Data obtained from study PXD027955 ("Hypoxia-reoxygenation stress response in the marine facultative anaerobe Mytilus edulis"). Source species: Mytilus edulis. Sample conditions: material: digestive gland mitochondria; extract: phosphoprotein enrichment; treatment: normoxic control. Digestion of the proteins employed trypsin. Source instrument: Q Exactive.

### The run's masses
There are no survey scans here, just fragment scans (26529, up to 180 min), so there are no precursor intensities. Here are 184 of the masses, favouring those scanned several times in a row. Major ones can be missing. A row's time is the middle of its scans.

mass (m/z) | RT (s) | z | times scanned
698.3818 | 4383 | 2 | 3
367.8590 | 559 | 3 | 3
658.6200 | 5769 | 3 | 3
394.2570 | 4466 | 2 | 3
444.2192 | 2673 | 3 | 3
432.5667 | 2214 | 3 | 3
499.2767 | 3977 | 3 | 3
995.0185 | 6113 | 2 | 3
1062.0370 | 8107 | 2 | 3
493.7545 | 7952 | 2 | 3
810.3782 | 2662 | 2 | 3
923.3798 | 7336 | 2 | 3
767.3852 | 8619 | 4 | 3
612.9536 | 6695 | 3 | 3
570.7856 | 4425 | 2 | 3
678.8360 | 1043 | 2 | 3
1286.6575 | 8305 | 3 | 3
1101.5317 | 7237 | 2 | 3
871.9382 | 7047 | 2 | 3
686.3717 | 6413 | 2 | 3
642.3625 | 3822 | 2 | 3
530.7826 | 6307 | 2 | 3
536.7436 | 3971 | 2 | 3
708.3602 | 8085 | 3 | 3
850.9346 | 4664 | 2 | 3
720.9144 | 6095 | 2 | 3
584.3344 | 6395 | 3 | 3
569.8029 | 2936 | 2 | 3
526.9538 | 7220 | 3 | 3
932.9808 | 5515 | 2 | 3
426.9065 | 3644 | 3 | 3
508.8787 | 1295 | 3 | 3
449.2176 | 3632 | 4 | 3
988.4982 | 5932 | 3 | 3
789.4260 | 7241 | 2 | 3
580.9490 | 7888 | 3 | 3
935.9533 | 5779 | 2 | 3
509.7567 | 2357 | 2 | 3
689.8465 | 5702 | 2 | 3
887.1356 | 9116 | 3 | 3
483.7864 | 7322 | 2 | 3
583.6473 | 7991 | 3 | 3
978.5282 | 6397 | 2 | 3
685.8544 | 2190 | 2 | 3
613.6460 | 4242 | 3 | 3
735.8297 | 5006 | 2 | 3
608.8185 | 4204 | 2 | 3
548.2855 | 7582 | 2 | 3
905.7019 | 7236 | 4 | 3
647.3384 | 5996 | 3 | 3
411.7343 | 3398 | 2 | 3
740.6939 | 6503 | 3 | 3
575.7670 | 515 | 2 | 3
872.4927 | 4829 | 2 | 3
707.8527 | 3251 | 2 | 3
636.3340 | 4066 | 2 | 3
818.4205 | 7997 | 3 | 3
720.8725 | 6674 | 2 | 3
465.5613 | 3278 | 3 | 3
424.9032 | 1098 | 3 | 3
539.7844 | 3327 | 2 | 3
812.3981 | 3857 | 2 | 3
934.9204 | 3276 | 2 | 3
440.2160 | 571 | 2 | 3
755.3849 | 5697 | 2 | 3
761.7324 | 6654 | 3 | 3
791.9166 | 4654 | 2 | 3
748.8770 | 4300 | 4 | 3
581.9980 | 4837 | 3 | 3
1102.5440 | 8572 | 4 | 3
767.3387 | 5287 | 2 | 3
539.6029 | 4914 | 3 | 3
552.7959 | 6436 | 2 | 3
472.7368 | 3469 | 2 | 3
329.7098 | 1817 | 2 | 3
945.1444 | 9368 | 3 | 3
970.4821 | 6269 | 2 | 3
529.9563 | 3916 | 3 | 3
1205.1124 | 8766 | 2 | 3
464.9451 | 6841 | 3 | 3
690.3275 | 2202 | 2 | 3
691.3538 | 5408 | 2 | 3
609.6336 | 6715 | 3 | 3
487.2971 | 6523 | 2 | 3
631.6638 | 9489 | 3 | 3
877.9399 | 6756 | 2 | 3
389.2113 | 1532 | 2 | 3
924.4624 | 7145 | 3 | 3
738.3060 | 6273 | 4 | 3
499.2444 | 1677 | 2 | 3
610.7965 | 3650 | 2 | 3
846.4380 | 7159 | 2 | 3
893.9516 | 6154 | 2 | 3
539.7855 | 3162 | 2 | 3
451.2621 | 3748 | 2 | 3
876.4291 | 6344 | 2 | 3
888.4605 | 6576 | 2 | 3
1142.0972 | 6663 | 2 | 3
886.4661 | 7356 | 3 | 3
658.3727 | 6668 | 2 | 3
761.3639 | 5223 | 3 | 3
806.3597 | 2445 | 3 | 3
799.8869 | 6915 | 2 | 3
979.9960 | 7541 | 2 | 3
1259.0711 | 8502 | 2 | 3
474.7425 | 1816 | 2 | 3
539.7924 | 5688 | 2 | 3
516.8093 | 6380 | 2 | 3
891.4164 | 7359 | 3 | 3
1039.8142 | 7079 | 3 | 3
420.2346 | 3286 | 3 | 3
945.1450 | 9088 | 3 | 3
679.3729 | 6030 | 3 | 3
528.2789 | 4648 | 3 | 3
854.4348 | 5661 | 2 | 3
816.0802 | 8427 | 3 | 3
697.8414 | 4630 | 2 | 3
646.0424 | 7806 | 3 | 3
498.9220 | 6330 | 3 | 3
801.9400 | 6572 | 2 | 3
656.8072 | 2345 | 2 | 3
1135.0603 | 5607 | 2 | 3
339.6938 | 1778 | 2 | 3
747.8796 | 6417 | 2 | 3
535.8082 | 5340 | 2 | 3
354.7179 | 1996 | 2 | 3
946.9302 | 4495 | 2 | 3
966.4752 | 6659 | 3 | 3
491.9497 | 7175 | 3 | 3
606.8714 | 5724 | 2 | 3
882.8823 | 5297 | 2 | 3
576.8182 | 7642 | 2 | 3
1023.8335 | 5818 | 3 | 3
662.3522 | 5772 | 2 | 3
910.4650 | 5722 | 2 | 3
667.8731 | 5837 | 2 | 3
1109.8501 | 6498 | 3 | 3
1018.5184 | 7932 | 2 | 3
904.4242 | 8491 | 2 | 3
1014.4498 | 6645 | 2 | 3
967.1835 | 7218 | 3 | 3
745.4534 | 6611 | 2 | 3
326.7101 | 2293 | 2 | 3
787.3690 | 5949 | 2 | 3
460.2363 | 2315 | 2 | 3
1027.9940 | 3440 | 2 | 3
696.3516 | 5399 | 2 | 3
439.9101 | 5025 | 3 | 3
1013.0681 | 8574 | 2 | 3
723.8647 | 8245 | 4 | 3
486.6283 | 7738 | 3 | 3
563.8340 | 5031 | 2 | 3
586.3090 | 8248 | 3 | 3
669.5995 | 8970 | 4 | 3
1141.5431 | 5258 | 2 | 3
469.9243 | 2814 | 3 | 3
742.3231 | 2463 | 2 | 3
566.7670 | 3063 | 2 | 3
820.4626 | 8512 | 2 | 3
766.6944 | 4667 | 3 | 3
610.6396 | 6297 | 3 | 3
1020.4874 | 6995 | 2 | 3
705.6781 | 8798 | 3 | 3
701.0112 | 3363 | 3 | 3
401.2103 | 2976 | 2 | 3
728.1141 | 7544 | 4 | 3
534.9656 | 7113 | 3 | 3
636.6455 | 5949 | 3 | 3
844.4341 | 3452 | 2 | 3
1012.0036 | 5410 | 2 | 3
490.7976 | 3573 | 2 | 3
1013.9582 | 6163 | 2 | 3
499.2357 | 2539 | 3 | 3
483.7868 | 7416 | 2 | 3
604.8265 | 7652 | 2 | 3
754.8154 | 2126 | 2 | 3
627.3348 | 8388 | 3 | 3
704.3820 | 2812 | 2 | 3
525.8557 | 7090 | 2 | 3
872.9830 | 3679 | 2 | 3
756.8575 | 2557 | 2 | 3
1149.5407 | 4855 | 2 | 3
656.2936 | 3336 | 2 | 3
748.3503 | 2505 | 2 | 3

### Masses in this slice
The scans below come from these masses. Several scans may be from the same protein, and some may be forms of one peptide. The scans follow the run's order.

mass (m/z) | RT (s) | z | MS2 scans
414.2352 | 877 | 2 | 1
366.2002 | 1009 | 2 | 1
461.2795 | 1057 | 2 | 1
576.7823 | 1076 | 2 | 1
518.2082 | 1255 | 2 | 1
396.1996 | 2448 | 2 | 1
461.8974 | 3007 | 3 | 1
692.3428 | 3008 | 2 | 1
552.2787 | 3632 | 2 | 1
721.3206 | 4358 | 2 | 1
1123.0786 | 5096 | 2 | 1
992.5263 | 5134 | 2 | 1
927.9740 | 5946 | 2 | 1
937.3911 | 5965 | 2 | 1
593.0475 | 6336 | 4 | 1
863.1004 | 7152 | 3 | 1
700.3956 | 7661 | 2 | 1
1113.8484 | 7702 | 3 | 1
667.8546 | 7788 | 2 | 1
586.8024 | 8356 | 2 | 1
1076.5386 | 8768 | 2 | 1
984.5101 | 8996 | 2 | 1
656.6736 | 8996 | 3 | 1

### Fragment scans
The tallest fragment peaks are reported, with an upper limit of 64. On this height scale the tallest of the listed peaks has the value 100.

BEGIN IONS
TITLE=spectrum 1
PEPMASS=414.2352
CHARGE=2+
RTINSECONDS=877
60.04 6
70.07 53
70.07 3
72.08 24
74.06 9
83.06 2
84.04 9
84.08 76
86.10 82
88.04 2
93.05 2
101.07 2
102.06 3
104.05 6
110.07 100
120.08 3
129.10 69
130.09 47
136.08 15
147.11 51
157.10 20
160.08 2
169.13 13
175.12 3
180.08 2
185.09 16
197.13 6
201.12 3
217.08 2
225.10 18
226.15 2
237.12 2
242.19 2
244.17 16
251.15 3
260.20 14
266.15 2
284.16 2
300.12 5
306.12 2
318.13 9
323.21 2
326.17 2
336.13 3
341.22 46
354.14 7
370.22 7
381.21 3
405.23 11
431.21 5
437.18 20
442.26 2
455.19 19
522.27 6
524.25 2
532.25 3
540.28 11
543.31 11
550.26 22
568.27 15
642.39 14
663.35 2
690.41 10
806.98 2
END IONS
Leading candidate: HSETLLK - 0.98
Peak labels: 110.07 [immonium H] | 86.10 [immonium L/I] | 84.08 [immonium K-NH3] | 129.10 [y1-H2O] | 147.11 [y1] | 130.09 [y1-NH3] | 550.26 [b5-H2O] | 437.18 [b4-H2O] | 455.19 [b4] | 225.10 [b2] | 568.27 [b5] | 260.20 [y2] | 405.23 [parent-H2O++] | 540.28 [a5] | 690.41 [y6] | 318.13 [SET internal] | 84.04 [immonium E-H2O] | 74.06 [immonium T] | 354.14 [b3] | 60.04 [immonium S] | 300.12 [SET-H2O internal] | 431.21 [SETL internal] | 102.06 [immonium E] | 336.13 [b3-H2O] | 663.35 [b6-H2O] | 217.08 [SE internal] | 242.19 [y2-H2O]

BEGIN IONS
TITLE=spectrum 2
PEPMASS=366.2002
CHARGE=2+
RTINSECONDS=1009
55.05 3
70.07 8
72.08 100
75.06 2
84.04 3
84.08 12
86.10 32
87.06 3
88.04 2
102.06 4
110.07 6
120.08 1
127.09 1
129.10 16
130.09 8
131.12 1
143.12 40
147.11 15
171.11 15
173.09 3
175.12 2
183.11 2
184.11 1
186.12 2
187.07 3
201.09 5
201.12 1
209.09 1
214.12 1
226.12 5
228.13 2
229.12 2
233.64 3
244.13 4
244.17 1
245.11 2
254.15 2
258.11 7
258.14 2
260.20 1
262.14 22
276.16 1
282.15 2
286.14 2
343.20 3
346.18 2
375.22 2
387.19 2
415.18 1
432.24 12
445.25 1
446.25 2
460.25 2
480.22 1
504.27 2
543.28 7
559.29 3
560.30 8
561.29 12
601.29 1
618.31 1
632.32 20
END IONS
Leading candidate: VAEGIDK - 0.99
Peak labels: 72.08 [immonium V] | 143.12 [a2] | 86.10 [immonium L/I] | 262.14 [y2] | 632.32 [y6] | 129.10 [y1-H2O] | 171.11 [b2] | 147.11 [y1] | 432.24 [y4] | 84.08 [immonium K-NH3] | 561.29 [y5] | 130.09 [y1-NH3] | 258.11 [AEG internal] | 543.28 [y5-H2O] | 201.09 [AE internal] | 244.13 [y2-H2O] | 102.06 [immonium E] | 173.09 [AE-CO internal] | 84.04 [immonium E-H2O] | 187.07 [EG internal] | 286.14 [GID internal] | 282.15 [b3-H2O] | 375.22 [y3] | 88.04 [immonium D] | 229.12 [ID internal] | 245.11 [y2-NH3] | 415.18 [EGID internal] | 201.12 [ID-CO internal]

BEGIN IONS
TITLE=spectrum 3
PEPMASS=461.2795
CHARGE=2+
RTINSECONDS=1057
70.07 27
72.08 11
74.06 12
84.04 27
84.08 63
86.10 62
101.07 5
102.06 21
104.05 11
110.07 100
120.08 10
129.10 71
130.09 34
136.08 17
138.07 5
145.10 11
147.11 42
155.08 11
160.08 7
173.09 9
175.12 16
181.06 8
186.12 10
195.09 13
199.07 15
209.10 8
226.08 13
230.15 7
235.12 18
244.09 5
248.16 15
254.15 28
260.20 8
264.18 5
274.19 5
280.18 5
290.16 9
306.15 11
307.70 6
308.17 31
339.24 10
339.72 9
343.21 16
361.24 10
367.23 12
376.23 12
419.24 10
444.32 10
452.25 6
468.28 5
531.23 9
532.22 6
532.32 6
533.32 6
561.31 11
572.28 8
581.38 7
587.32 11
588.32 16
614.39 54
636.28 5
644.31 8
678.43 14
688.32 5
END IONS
Leading candidate: LGHPGVITK - 0.99
Peak labels: 110.07 [immonium H] | 129.10 [y1-H2O] | 84.08 [immonium K-NH3] | 86.10 [immonium L/I] | 614.39 [y6] | 147.11 [y1] | 130.09 [y1-NH3] | 308.17 [b3] | 254.15 [PGV internal] | 70.07 [immonium P] | 235.12 [HP internal] | 248.16 [y2] | 195.09 [GH internal] | 74.06 [immonium T] | 376.23 [y7++] | 367.23 [PGVI internal] | 72.08 [immonium V] | 561.31 [b6] | 155.08 [PG internal] | 361.24 [y3] | 290.16 [b3-H2O] | 230.15 [y2-H2O] | 533.32 [a6] | 307.70 [y6++] | 280.18 [a3] | 468.28 [PGVIT internal]

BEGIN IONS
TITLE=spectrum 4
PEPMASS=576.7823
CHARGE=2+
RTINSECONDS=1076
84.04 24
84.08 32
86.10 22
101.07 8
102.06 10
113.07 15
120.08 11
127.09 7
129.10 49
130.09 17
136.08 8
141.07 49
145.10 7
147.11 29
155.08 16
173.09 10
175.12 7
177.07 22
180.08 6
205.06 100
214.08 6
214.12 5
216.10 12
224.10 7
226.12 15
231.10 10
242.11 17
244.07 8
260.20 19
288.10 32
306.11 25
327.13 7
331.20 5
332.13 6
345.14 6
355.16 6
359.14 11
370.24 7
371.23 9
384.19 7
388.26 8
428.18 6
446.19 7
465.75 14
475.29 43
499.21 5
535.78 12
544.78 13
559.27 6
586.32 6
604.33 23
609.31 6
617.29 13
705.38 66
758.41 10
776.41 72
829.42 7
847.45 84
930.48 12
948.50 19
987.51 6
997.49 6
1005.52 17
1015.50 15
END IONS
Leading candidate: M(+15.99)GTAATESQLK - 0.99
Peak labels: 205.06 [b2] | 847.45 [y8] | 776.41 [y7] | 705.38 [y6] | 129.10 [y1-H2O] | 141.07 [b2-CH4SO] | 475.29 [y4] | 84.08 [immonium K-NH3] | 288.10 [b3-H2O] | 147.11 [y1] | 306.11 [b3] | 84.04 [immonium E-H2O] | 604.33 [y5] | 177.07 [a2] | 86.10 [immonium L/I] | 260.20 [y2] | 948.50 [y9] | 1005.52 [y10] | 130.09 [y1-NH3] | 242.11 [b3-CH4SO] | 155.08 [TA-H2O internal] | 465.75 [y9-H2O++] | 544.78 [parent-CH4SO++] | 216.10 [SQ internal] | 930.48 [y9-H2O] | 359.14 [b4-H2O] | 102.06 [immonium E] | 173.09 [TA internal] | 231.10 [TE internal] | 758.41 [y7-H2O] | 371.23 [y3-NH3] | 101.07 [immonium Q] | 388.26 [y3] | 446.19 [TESQ internal] | 384.19 [b5-CH4SO] | 145.10 [TA-CO internal] | 327.13 [ESQ-H2O internal] | 370.24 [y3-H2O] | 586.32 [y5-H2O] | 345.14 [ESQ internal] | 987.51 [y10-H2O]

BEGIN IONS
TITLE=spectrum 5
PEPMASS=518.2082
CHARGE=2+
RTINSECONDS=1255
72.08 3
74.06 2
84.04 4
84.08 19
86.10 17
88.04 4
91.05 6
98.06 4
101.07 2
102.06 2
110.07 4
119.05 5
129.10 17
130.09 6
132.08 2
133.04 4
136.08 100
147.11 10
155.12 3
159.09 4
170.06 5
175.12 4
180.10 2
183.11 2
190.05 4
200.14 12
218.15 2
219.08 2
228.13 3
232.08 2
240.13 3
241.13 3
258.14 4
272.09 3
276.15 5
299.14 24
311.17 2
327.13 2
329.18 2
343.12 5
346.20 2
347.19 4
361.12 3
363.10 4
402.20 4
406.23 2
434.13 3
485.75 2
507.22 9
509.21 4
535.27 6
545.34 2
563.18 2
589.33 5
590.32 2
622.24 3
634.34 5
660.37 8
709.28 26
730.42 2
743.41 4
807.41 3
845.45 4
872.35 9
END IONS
Leading candidate: YYSDC(+57.02)AEK - 0.99
Peak labels: 136.08 [immonium Y] | 709.28 [y6] | 299.14 [a2] | 84.08 [immonium K-NH3] | 129.10 [y1-H2O] | 147.11 [y1] | 872.35 [y7] | 507.22 [y4] | 130.09 [y1-NH3] | 276.15 [y2] | 363.10 [SDC(+57.02) internal] | 88.04 [immonium D] | 258.14 [y2-H2O] | 347.19 [y3] | 133.04 [immonium C(cam)] | 84.04 [immonium E-H2O] | 361.12 [C(+57.02)AE internal] | 622.24 [y5] | 434.13 [SDC(+57.02)A internal] | 329.18 [y3-H2O] | 102.06 [immonium E] | 327.13 [b2] | 232.08 [C(+57.02)A internal]

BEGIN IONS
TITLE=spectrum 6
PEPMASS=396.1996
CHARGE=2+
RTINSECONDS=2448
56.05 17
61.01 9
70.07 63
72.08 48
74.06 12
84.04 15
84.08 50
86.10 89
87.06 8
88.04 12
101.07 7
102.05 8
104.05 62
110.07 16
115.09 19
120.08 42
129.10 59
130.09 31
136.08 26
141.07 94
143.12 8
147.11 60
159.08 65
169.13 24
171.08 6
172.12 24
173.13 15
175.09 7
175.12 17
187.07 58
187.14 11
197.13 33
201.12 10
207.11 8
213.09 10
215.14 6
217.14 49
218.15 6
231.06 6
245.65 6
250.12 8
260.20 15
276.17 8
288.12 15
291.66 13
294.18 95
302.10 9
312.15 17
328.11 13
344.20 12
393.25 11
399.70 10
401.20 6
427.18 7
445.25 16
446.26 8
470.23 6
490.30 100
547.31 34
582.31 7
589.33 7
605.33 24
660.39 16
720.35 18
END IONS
Leading candidate: ADDPVFK - 0.99
Peak labels: 490.30 [y4] | 294.18 [y2] | 159.08 [a2] | 70.07 [immonium P] | 147.11 [y1] | 129.10 [y1-H2O] | 187.07 [b2] | 84.08 [immonium K-NH3] | 72.08 [immonium V] | 120.08 [immonium F] | 130.09 [y1-NH3] | 605.33 [y5] | 720.35 [y6] | 312.15 [DPV internal] | 328.11 [DDP internal] | 344.20 [PVF internal] | 88.04 [immonium D] | 393.25 [y3] | 302.10 [b3] | 276.17 [y2-H2O] | 427.18 [DDPV internal] | 245.65 [y4++]

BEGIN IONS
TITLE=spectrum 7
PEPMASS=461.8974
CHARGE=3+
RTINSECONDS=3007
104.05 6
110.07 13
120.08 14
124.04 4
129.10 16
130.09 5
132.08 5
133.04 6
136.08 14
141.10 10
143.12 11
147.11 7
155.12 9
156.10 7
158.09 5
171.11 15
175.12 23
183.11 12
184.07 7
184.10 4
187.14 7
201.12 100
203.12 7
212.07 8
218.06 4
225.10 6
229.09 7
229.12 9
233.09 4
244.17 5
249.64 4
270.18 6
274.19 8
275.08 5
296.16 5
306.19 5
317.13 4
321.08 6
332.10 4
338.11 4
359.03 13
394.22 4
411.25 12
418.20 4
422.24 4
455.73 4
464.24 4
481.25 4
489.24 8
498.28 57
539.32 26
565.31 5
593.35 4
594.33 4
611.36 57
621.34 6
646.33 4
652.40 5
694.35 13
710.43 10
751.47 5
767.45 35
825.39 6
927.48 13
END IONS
Leading candidate: DLNNC(+57.02)GVISHVR - 0.99
Peak labels: 201.12 [a2] | 498.28 [y4] | 611.36 [y5] | 767.45 [y7] | 175.12 [y1] | 927.48 [y8] | 110.07 [immonium H] | 411.25 [y3] | 710.43 [y6] | 229.12 [b2] | 274.19 [y2] | 229.09 [NN internal] | 133.04 [immonium C(cam)] | 225.10 [SH internal] | 270.18 [GVI internal] | 306.19 [y5++] | 158.09 [y1-NH3] | 275.08 [NC(+57.02) internal] | 464.24 [y8++] | 249.64 [y4++] | 332.10 [NC(+57.02)G internal] | 317.13 [C(+57.02)GV internal] | 594.33 [y5-NH3] | 455.73 [y8-NH3++] | 481.25 [y4-NH3] | 394.22 [y3-NH3] | 593.35 [y5-H2O] | 218.06 [C(+57.02)G internal]

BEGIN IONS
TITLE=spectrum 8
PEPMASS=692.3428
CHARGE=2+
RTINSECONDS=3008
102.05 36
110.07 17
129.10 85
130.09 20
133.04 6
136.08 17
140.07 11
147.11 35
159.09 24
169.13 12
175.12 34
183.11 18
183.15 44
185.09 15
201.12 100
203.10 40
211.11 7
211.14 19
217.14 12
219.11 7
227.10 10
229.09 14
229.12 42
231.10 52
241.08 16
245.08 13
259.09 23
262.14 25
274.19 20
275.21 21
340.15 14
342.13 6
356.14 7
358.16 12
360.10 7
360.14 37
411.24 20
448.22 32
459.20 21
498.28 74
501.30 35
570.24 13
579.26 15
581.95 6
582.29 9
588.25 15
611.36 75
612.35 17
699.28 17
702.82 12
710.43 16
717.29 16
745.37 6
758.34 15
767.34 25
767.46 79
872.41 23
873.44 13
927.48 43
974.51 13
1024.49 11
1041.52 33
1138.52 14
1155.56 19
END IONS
Same neutral mass as scan 7, in a different charge state and at about the same time. Shared peaks include that scan's y1, y2, y3, y4, y5, y6, y7 and y8.
Leading candidate: DLNNC(+57.02)GVISHVR - 0.99
Peak labels: 201.12 [a2] | 767.46 [y7] | 611.36 [y5] | 498.28 [y4] | 927.48 [y8] | 229.12 [b2] | 175.12 [y1] | 1041.52 [y9] | 274.19 [y2] | 411.24 [y3] | 1155.56 [y10] | 110.07 [immonium H] | 710.43 [y6] | 1138.52 [y10-NH3] | 1024.49 [y9-NH3] | 211.11 [b2-H2O] | 133.04 [immonium C(cam)]

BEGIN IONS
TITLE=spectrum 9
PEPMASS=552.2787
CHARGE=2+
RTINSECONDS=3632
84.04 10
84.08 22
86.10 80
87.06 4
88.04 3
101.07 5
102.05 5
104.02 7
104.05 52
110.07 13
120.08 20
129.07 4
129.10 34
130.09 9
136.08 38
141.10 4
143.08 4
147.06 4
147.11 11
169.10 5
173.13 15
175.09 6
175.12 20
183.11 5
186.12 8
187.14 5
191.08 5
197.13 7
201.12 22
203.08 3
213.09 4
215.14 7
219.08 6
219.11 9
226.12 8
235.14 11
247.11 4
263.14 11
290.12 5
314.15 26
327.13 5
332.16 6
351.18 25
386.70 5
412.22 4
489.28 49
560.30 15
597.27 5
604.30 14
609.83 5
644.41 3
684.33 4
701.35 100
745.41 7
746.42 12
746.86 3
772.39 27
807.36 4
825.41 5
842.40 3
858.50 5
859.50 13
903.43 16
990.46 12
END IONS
Leading candidate: LSMAPDGGISR - 0.99
Peak labels: 701.35 [y7] | 86.10 [immonium L/I] | 104.05 [immonium M] | 489.28 [y5] | 772.39 [y8] | 314.15 [b3-H2O] | 351.18 [y7++] | 201.12 [b2] | 175.12 [y1] | 903.43 [y9] | 173.13 [a2] | 604.30 [y6] | 990.46 [y10] | 219.08 [SM internal] | 175.09 [MA-CO internal] | 332.16 [b3] | 290.12 [SMA internal] | 183.11 [b2-H2O] | 386.70 [y8++] | 191.08 [SM-CO internal] | 169.10 [AP internal] | 597.27 [b6-H2O] | 327.13 [PDGG internal] | 141.10 [AP-CO internal] | 684.33 [y7-NH3] | 213.09 [PD internal] | 842.40 [b9] | 203.08 [MA internal] | 88.04 [immonium D]

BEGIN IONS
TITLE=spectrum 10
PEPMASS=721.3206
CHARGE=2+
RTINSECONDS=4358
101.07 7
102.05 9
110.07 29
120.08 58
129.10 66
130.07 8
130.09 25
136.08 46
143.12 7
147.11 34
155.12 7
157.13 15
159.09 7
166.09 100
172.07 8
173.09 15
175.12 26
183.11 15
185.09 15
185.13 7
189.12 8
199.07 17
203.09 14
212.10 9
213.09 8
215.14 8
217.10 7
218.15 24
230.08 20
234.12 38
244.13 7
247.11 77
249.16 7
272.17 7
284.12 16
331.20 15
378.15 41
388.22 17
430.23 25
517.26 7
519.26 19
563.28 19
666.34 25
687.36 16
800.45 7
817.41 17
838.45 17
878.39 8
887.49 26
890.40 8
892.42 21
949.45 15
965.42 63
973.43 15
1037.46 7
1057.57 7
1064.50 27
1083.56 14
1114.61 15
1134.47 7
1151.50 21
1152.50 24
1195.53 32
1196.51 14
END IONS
Leading candidate: VM(+15.99)MVSAEDMDVAK - 0.99
Peak labels: 247.11 [b2] | 129.10 [y1-H2O] | 965.42 [y9] | 378.15 [b3] | 147.11 [y1] | 1195.53 [y11] | 130.09 [y1-NH3] | 218.15 [y2] | 563.28 [y5] | 183.11 [b2-CH4SO] | 102.05 [immonium E] | 878.39 [y8]

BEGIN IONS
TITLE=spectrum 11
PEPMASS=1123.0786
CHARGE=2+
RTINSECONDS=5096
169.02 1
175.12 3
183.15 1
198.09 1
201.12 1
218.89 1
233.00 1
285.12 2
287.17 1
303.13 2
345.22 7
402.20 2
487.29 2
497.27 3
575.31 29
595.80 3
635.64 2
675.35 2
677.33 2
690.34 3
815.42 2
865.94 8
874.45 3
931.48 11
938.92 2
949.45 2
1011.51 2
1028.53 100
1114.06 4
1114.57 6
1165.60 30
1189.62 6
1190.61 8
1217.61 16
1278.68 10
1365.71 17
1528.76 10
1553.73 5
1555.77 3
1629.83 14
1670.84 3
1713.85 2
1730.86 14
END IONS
Leading candidate: LSGTGVTTYSLHPGAIDTELGR - 0.99
Peak labels: 1028.53 [y10] | 1165.60 [y11] | 575.31 [y5] | 1365.71 [y13] | 1217.61 [b12] | 1730.86 [y16] | 1629.83 [y15] | 931.48 [y9] | 1278.68 [y12] | 1528.76 [y14] | 1190.61 [a12 M+1] | 865.94 [y16++] | 345.22 [y3] | 1189.62 [a12] | 1114.57 [parent-NH3++] | 1114.06 [parent-H2O++] | 690.34 [y6] | 1670.84 [b17] | 175.12 [y1] | 874.45 [y8] | 497.27 [b6-H2O] | 1713.85 [y16-NH3] | 1011.51 [y10-NH3] | 815.42 [y15++] | 949.45 [b10-H2O] | 303.13 [SGTG internal] | 201.12 [b2]

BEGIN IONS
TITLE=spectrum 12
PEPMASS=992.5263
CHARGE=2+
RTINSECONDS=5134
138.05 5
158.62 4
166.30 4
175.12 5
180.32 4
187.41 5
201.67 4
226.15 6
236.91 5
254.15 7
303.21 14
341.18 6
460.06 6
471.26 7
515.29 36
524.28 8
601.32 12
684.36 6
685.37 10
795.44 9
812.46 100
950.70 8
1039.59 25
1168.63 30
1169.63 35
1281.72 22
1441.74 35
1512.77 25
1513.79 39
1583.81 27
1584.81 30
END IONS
Leading candidate: ASIQAAC(+57.02)LENLPSLPDRK with an M+1 precursor - 0.99
Peak labels: 812.46 [y7] | 515.29 [y4] | 1441.74 [y12] | 1169.63 [y10 M+1] | 1168.63 [y10] | 1584.81 [y14 M+1] | 1583.81 [y14] | 1512.77 [y13] | 1039.59 [y9] | 1281.72 [y11] | 303.21 [y2] | 795.44 [y7-NH3] | 524.28 [b6-H2O] | 254.15 [b3-H2O] | 471.26 [b5]

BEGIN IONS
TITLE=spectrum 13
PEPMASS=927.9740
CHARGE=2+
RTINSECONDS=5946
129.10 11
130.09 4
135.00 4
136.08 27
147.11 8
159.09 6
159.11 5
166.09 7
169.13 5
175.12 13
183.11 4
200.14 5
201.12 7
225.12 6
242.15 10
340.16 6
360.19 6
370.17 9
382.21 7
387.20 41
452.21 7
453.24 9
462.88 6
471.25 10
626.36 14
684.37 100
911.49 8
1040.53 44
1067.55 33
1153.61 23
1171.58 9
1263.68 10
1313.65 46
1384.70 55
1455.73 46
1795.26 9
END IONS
Leading candidate: ASIQAAC(+57.02)LENLPSLPDR - 0.99
Peak labels: 684.37 [y6] | 1384.70 [y12] | 1313.65 [y11] | 1455.73 [y13] | 1040.53 [y9] | 387.20 [y3] | 1153.61 [y10] | 175.12 [y1] | 471.25 [b5] | 242.15 [IQ internal] | 453.24 [b5-H2O] | 1171.58 [b11] | 370.17 [y3-NH3] | 911.49 [y8] | 201.12 [SI internal] | 382.21 [b4-H2O] | 183.11 [SI-H2O internal]

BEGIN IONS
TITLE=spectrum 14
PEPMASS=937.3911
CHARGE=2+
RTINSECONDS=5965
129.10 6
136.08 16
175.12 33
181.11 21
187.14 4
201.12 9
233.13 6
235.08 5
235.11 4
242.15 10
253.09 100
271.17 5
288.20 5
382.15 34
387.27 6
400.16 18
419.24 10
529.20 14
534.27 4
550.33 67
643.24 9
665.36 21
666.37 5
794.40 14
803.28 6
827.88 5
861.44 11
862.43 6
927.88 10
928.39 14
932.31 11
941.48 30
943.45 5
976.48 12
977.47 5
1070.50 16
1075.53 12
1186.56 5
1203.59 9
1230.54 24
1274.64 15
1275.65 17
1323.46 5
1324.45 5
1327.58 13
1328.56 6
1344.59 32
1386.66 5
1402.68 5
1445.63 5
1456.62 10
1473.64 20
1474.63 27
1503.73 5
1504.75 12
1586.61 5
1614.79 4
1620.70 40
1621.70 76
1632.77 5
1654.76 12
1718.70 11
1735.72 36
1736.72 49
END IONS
Leading candidate: HDFENC(+57.02)EFEDYVLR with an M+1 precursor - 0.90
Peak labels: 253.09 [b2] | 1621.70 [y12 M+1] | 550.33 [y4] | 1736.72 [y13 M+1] | 1620.70 [y12] | 1735.72 [y13] | 382.15 [b3-H2O] | 175.12 [y1] | 1344.59 [y10] | 941.48 [y7] | 1230.54 [y9] | 665.36 [y5] | 1473.64 [y11] | 400.16 [b3] | 1070.50 [y8] | 136.08 [immonium Y] | 794.40 [y6] | 529.20 [b4] | 932.31 [b7] | 1718.70 [y13-NH3] | 927.88 [parent-H2O++] | 643.24 [b5] | 387.27 [y3] | 803.28 [b6] | 235.08 [b2-H2O] | 288.20 [y2] | 271.17 [y2-NH3] | 1323.46 [b10]

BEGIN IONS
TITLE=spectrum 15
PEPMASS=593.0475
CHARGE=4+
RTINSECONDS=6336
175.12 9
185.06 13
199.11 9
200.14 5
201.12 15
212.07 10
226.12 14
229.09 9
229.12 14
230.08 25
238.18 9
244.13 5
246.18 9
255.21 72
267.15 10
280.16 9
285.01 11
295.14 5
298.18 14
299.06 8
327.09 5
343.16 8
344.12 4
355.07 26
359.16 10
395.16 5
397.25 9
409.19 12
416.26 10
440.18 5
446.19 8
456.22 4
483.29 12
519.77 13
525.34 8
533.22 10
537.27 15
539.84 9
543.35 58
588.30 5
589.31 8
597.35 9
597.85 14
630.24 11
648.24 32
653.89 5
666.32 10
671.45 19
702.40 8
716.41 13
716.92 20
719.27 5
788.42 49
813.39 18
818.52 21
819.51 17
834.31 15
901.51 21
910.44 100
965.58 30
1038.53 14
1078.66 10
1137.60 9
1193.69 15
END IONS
Leading candidate: no reliable match

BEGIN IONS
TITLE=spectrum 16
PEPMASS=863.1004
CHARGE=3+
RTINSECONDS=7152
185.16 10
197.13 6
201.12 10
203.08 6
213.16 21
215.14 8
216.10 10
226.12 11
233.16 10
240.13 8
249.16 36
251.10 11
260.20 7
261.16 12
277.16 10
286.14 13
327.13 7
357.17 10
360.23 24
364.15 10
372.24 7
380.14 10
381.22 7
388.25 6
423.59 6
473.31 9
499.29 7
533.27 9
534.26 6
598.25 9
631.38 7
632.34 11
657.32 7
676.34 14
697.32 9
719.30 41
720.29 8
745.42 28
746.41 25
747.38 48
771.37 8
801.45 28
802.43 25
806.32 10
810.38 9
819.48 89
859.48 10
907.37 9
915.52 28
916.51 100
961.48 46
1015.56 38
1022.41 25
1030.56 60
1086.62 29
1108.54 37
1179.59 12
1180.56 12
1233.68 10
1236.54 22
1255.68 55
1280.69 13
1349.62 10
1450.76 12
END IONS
Leading candidate: KFQEVIGIDYSQAFVDAC(+57.02)QQLK - 0.99
Peak labels: 1030.56 [b9] | 747.38 [y6] | 961.48 [y8] | 1108.54 [y9] | 915.52 [b8] | 745.42 [b6] | 802.43 [b7] | 676.34 [y5] | 286.14 [GID internal] | 1179.59 [y10] | 632.34 [b5] | 357.17 [QEV internal] | 533.27 [b4] | 771.37 [y20+++] | 499.29 [y4-NH3] | 260.20 [y2] | 388.25 [y3]

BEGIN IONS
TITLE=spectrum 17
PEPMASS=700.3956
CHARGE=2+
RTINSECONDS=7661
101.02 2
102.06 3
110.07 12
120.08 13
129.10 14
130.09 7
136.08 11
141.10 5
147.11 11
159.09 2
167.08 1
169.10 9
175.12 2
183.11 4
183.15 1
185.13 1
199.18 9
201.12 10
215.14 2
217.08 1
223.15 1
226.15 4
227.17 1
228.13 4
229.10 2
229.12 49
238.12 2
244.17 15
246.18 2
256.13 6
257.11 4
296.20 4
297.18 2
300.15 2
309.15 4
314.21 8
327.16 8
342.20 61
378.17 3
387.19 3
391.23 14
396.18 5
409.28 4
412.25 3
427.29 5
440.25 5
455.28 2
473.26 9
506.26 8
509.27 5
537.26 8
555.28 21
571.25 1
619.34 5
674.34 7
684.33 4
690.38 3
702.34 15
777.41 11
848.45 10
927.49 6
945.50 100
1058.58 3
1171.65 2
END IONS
Leading candidate: LDLIPASALDFPK - 0.99
Peak labels: 945.50 [y9] | 342.20 [b3] | 229.12 [b2] | 555.28 [PASALD internal] | 244.17 [y2] | 391.23 [y3] | 129.10 [y1-H2O] | 120.08 [immonium F] | 777.41 [y7] | 147.11 [y1] | 201.12 [a2] | 848.45 [y8] | 473.26 [y9++] | 169.10 [PA internal] | 199.18 [LI-CO internal] | 314.21 [a3] | 506.26 [y4] | 327.16 [PASA internal] | 130.09 [y1-NH3] | 927.49 [y9-H2O] | 256.13 [PAS internal] | 141.10 [PA-CO internal] | 427.29 [a4] | 440.25 [PASAL internal] | 619.34 [y5] | 226.15 [y2-H2O] | 1058.58 [y10] | 387.19 [SALD internal] | 690.38 [y6] | 455.28 [b4] | 300.15 [ALD internal] | 238.12 [PAS-H2O internal] | 227.17 [LI internal] | 185.13 [AL internal]

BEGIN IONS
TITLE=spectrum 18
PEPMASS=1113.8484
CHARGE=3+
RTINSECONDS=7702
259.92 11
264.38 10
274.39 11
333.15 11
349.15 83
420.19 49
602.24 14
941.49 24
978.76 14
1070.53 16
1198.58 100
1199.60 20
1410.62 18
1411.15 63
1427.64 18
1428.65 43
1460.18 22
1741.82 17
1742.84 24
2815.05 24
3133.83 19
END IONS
Leading candidate: no confident match

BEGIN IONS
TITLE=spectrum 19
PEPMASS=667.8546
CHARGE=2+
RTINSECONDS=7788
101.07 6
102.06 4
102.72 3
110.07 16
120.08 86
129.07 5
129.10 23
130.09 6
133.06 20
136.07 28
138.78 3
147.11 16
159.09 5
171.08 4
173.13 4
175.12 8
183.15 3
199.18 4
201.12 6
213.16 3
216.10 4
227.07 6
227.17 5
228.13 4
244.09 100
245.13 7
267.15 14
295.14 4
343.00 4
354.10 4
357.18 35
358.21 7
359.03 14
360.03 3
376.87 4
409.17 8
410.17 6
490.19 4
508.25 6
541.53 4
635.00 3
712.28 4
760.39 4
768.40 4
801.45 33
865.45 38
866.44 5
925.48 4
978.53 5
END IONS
Leading candidate: DQLLPFLVM(+15.99)DK - 0.99
Peak labels: 244.09 [b2] | 120.08 [immonium F] | 865.45 [y7] | 357.18 [b3] | 801.45 [y7-CH4SO] | 129.10 [y1-H2O] | 147.11 [y1] | 409.17 [y3] | 245.13 [PF internal] | 358.21 [LPF internal] | 130.09 [y1-NH3] | 101.07 [immonium Q] | 227.07 [b2-NH3] | 508.25 [y4] | 978.53 [y8] | 227.17 [LL internal] | 216.10 [a2] | 768.40 [y6] | 199.18 [LL-CO internal] | 213.16 [LV internal]

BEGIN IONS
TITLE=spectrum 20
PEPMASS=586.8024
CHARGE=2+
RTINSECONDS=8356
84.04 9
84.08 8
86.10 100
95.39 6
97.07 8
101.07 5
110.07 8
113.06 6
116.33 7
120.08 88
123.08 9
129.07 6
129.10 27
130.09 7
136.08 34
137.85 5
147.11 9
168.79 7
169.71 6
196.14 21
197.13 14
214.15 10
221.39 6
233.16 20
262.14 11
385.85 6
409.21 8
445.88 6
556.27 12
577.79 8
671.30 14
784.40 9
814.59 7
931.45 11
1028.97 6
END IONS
Leading candidate: QLFIDFFDK - 0.99
Peak labels: 86.10 [immonium L/I] | 120.08 [immonium F] | 129.10 [y1-H2O] | 671.30 [y5] | 556.27 [y4] | 262.14 [y2] | 931.45 [y7] | 214.15 [a2] | 84.04 [immonium Q-NH3] | 147.11 [y1] | 84.08 [immonium K-NH3] | 409.21 [y3] | 577.79 [parent-H2O++] | 130.09 [y1-NH3] | 101.07 [a1]

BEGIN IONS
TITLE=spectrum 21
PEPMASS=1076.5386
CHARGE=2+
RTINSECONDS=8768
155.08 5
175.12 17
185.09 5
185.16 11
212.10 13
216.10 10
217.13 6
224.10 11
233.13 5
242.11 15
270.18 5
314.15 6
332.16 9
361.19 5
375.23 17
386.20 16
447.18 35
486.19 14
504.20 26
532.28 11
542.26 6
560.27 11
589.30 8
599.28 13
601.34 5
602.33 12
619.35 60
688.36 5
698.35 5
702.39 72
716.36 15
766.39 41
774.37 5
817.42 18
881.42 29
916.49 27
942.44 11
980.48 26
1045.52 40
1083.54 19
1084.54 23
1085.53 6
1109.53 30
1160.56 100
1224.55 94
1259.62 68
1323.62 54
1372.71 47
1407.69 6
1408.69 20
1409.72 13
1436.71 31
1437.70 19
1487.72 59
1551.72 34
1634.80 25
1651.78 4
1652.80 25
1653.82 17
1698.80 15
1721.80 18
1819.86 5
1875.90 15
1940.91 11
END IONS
Leading candidate: VLGPSFDLVDEVDM(+15.99)PFSIR - 0.99
Peak labels: 1160.56 [y10-CH4SO] | 1224.55 [y10] | 702.39 [y6-CH4SO] | 1259.62 [y11-CH4SO] | 619.35 [y5] | 1487.72 [y13-CH4SO] | 1323.62 [y11] | 1372.71 [y12-CH4SO] | 766.39 [y6] | 1045.52 [y9-CH4SO] | 447.18 [PSFD internal] | 1551.72 [y13] | 1436.71 [y12] | 1109.53 [y9] | 881.42 [y7] | 916.49 [y8-CH4SO] | 980.48 [y8] | 1634.80 [y14-CH4SO] | 817.42 [y7-CH4SO] | 375.23 [y3] | 175.12 [y1] | 1698.80 [y14] | 242.11 [GPS internal] | 1875.90 [y17-CH4SO] | 716.36 [b7] | 602.33 [y5-NH3] | 185.16 [a2] | 224.10 [GPS-H2O internal] | 560.27 [PSFDL internal] | 332.16 [PSF internal] | 314.15 [PSF-H2O internal] | 698.35 [b7-H2O] | 688.36 [a7] | 270.18 [b3] | 601.34 [b6]

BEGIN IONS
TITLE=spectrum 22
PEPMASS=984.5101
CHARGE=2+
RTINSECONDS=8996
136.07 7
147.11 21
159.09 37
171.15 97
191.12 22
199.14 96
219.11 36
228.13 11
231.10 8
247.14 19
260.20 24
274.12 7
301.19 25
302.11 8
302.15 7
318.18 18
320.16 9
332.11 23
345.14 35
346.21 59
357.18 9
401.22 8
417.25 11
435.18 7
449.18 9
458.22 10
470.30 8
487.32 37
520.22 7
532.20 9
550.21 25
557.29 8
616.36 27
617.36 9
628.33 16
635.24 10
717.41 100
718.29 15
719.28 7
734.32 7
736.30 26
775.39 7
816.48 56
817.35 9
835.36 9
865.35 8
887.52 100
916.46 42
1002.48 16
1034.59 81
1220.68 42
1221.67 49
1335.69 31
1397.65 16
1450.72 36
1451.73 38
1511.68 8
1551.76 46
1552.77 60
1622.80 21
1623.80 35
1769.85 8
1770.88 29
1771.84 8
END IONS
Leading candidate: VVFATDDWFAVTENLLK - 0.99
Peak labels: 887.52 [y8] | 717.41 [y6] | 171.15 [a2] | 199.14 [b2] | 1034.59 [y9] | 1552.77 [y13 M+1] | 346.21 [b3] | 816.48 [y7] | 1551.76 [y13] | 1220.68 [y10] | 1451.73 [y12 M+1] | 159.09 [immonium W] | 487.32 [y4] | 1450.72 [y12] | 219.11 [FA internal] | 345.14 [TEN internal] | 1623.80 [y14 M+1] | 1335.69 [y11] | 616.36 [y5] | 260.20 [y2] | 332.11 [TDD internal] | 191.12 [FA-CO internal] | 1622.80 [y14] | 147.11 [y1] | 247.14 [VF internal] | 318.18 [VFA internal] | 417.25 [b4] | 228.13 [NL internal] | 458.22 [TENL internal] | 449.18 [DWF internal] | 357.18 [ENL internal] | 320.16 [FAT internal] | 231.10 [TE internal] | 470.30 [y4-NH3] | 302.11 [DW internal] | 520.22 [DWFA internal] | 435.18 [FATD internal] | 302.15 [FAT-H2O internal] | 274.12 [DW-CO internal]

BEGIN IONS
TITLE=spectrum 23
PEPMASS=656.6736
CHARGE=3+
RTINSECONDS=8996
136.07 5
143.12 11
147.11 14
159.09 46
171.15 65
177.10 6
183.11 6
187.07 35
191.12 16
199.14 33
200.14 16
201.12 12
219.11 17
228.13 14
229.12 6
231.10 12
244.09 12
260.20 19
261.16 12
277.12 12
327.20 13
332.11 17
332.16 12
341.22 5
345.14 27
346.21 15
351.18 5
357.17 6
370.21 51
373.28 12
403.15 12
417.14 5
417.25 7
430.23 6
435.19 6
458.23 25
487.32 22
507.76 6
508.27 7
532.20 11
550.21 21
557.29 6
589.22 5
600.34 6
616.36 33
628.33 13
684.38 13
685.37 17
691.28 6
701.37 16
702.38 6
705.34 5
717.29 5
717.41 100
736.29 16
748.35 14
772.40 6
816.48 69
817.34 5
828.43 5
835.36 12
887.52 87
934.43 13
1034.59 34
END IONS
Same neutral mass as scan 22, in a different charge state and at about the same time. Recurring here: scan 22's y1, y2, y4, y5, y6, y7, y8 and y9.
Leading candidate: VVFATDDWFAVTENLLK - 0.99
Peak labels: 717.41 [y6] | 887.52 [y8] | 816.48 [y7] | 171.15 [a2] | 159.09 [immonium W] | 1034.59 [y9] | 616.36 [y5] | 199.14 [b2] | 345.14 [TEN internal] | 458.23 [TENL internal] | 487.32 [y4] | 260.20 [y2] | 332.11 [TDD internal] | 219.11 [FA internal] | 191.12 [FA-CO internal] | 200.14 [NL-CO internal] | 346.21 [b3] | 147.11 [y1] | 228.13 [NL internal] | 748.35 [b7] | 934.43 [b8] | 244.09 [EN internal] | 373.28 [y3] | 201.12 [VT internal] | 231.10 [TE internal] | 403.15 [ATDD internal] | 417.25 [b4] | 357.17 [ENL internal] | 183.11 [VT-H2O internal] | 435.19 [FATD internal] | 417.14 [DDW internal] | 341.22 [NLL internal]

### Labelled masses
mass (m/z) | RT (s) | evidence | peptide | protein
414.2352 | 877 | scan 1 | HSETLLK | Potassium channel subfamily K member 9,Potassium channel subfamily K member 10,Potassium channel subfamily K member 16 (A0A8S3RDV3)
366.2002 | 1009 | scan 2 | VAEGIDK | Potassium channel subfamily K member 9,Potassium channel subfamily K member 10,Potassium channel subfamily K member 16 (A0A8S3RDV3)
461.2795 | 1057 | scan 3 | LGHPGVITK | Allantoate amidinohydrolase (A0A8S3VM00)
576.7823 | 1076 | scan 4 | M(+15.99)GTAATESQLK | Allantoate amidinohydrolase (A0A8S3VM00)
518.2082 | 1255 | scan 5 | YYSDC(+57.02)AEK | RDH12 (A0A8S3T1H4)
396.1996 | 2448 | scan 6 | ADDPVFK | Allantoate amidinohydrolase (A0A8S3VM00)
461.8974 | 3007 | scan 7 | DLNNC(+57.02)GVISHVR | Allantoate amidinohydrolase (A0A8S3VM00)
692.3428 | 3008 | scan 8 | DLNNC(+57.02)GVISHVR | Allantoate amidinohydrolase (A0A8S3VM00)
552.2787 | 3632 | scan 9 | LSMAPDGGISR | Allantoate amidinohydrolase (A0A8S3VM00)
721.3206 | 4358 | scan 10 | VM(+15.99)MVSAEDMDVAK | NADH dehydrogenase [ubiquinone] 1 beta subcomplex subunit 7 (A0A8S3REY0)
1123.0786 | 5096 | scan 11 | LSGTGVTTYSLHPGAIDTELGR | RDH12 (A0A8S3T1H4)
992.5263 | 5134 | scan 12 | ASIQAAC(+57.02)LENLPSLPDRK with an M+1 precursor | Allantoate amidinohydrolase (A0A8S3VM00)
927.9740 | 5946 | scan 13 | ASIQAAC(+57.02)LENLPSLPDR | Allantoate amidinohydrolase (A0A8S3VM00)
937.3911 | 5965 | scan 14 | HDFENC(+57.02)EFEDYVLR with an M+1 precursor | NADH dehydrogenase [ubiquinone] 1 beta subcomplex subunit 7 (A0A8S3REY0)
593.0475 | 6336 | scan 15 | no label | -
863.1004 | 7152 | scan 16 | KFQEVIGIDYSQAFVDAC(+57.02)QQLK | Potassium channel subfamily K member 9,Potassium channel subfamily K member 10,Potassium channel subfamily K member 16 (A0A8S3RDV3)
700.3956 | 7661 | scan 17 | LDLIPASALDFPK | Potassium channel subfamily K member 9,Potassium channel subfamily K member 10,Potassium channel subfamily K member 16 (A0A8S3RDV3)
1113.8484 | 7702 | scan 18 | no label | -
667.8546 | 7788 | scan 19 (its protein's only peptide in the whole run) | DQLLPFLVM(+15.99)DK | SLC5A6 (A0A8S3Q3W2) (rests on one peptide)
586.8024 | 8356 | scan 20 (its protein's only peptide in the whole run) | QLFIDFFDK | DNAH (A0A8S3TJY6) (rests on one peptide)
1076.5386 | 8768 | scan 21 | VLGPSFDLVDEVDM(+15.99)PFSIR | Potassium channel subfamily K member 9,Potassium channel subfamily K member 10,Potassium channel subfamily K member 16 (A0A8S3RDV3)
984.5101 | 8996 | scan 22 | VVFATDDWFAVTENLLK | Allantoate amidinohydrolase (A0A8S3VM00)
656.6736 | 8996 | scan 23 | VVFATDDWFAVTENLLK | Allantoate amidinohydrolase (A0A8S3VM00)

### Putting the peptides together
- Scans 1, 2, 16, 17 and 21: 5 peptides of Potassium channel subfamily K member 9,Potassium channel subfamily K member 10,Potassium channel subfamily K member 16 (MEDL_19329, A0A8S3RDV3). These scans cover residues 67-79, 88-94, 118-139, 162-168 and 259-277 of its 568 residues.
- Scans 3, 4, 6, 7, 8, 9, 12, 13, 22 and 23: 8 peptides of Allantoate amidinohydrolase (MEDL_66158, A0A8S3VM00). These scans cover residues 30-53, 108-125, 128-138, 282-290 and 351-373 of its 388 residues.
- Scans 5 and 11: 2 peptides of RDH12 (MEDL_38747, A0A8S3T1H4). These scans cover residues 114-135 and 150-157 of its 182 residues.
- Scans 10 and 14: 2 peptides of NADH dehydrogenase [ubiquinone] 1 beta subcomplex subunit 7 (MEDL_20828, A0A8S3REY0). These scans cover residues 388-400 and 435-448 of its 476 residues.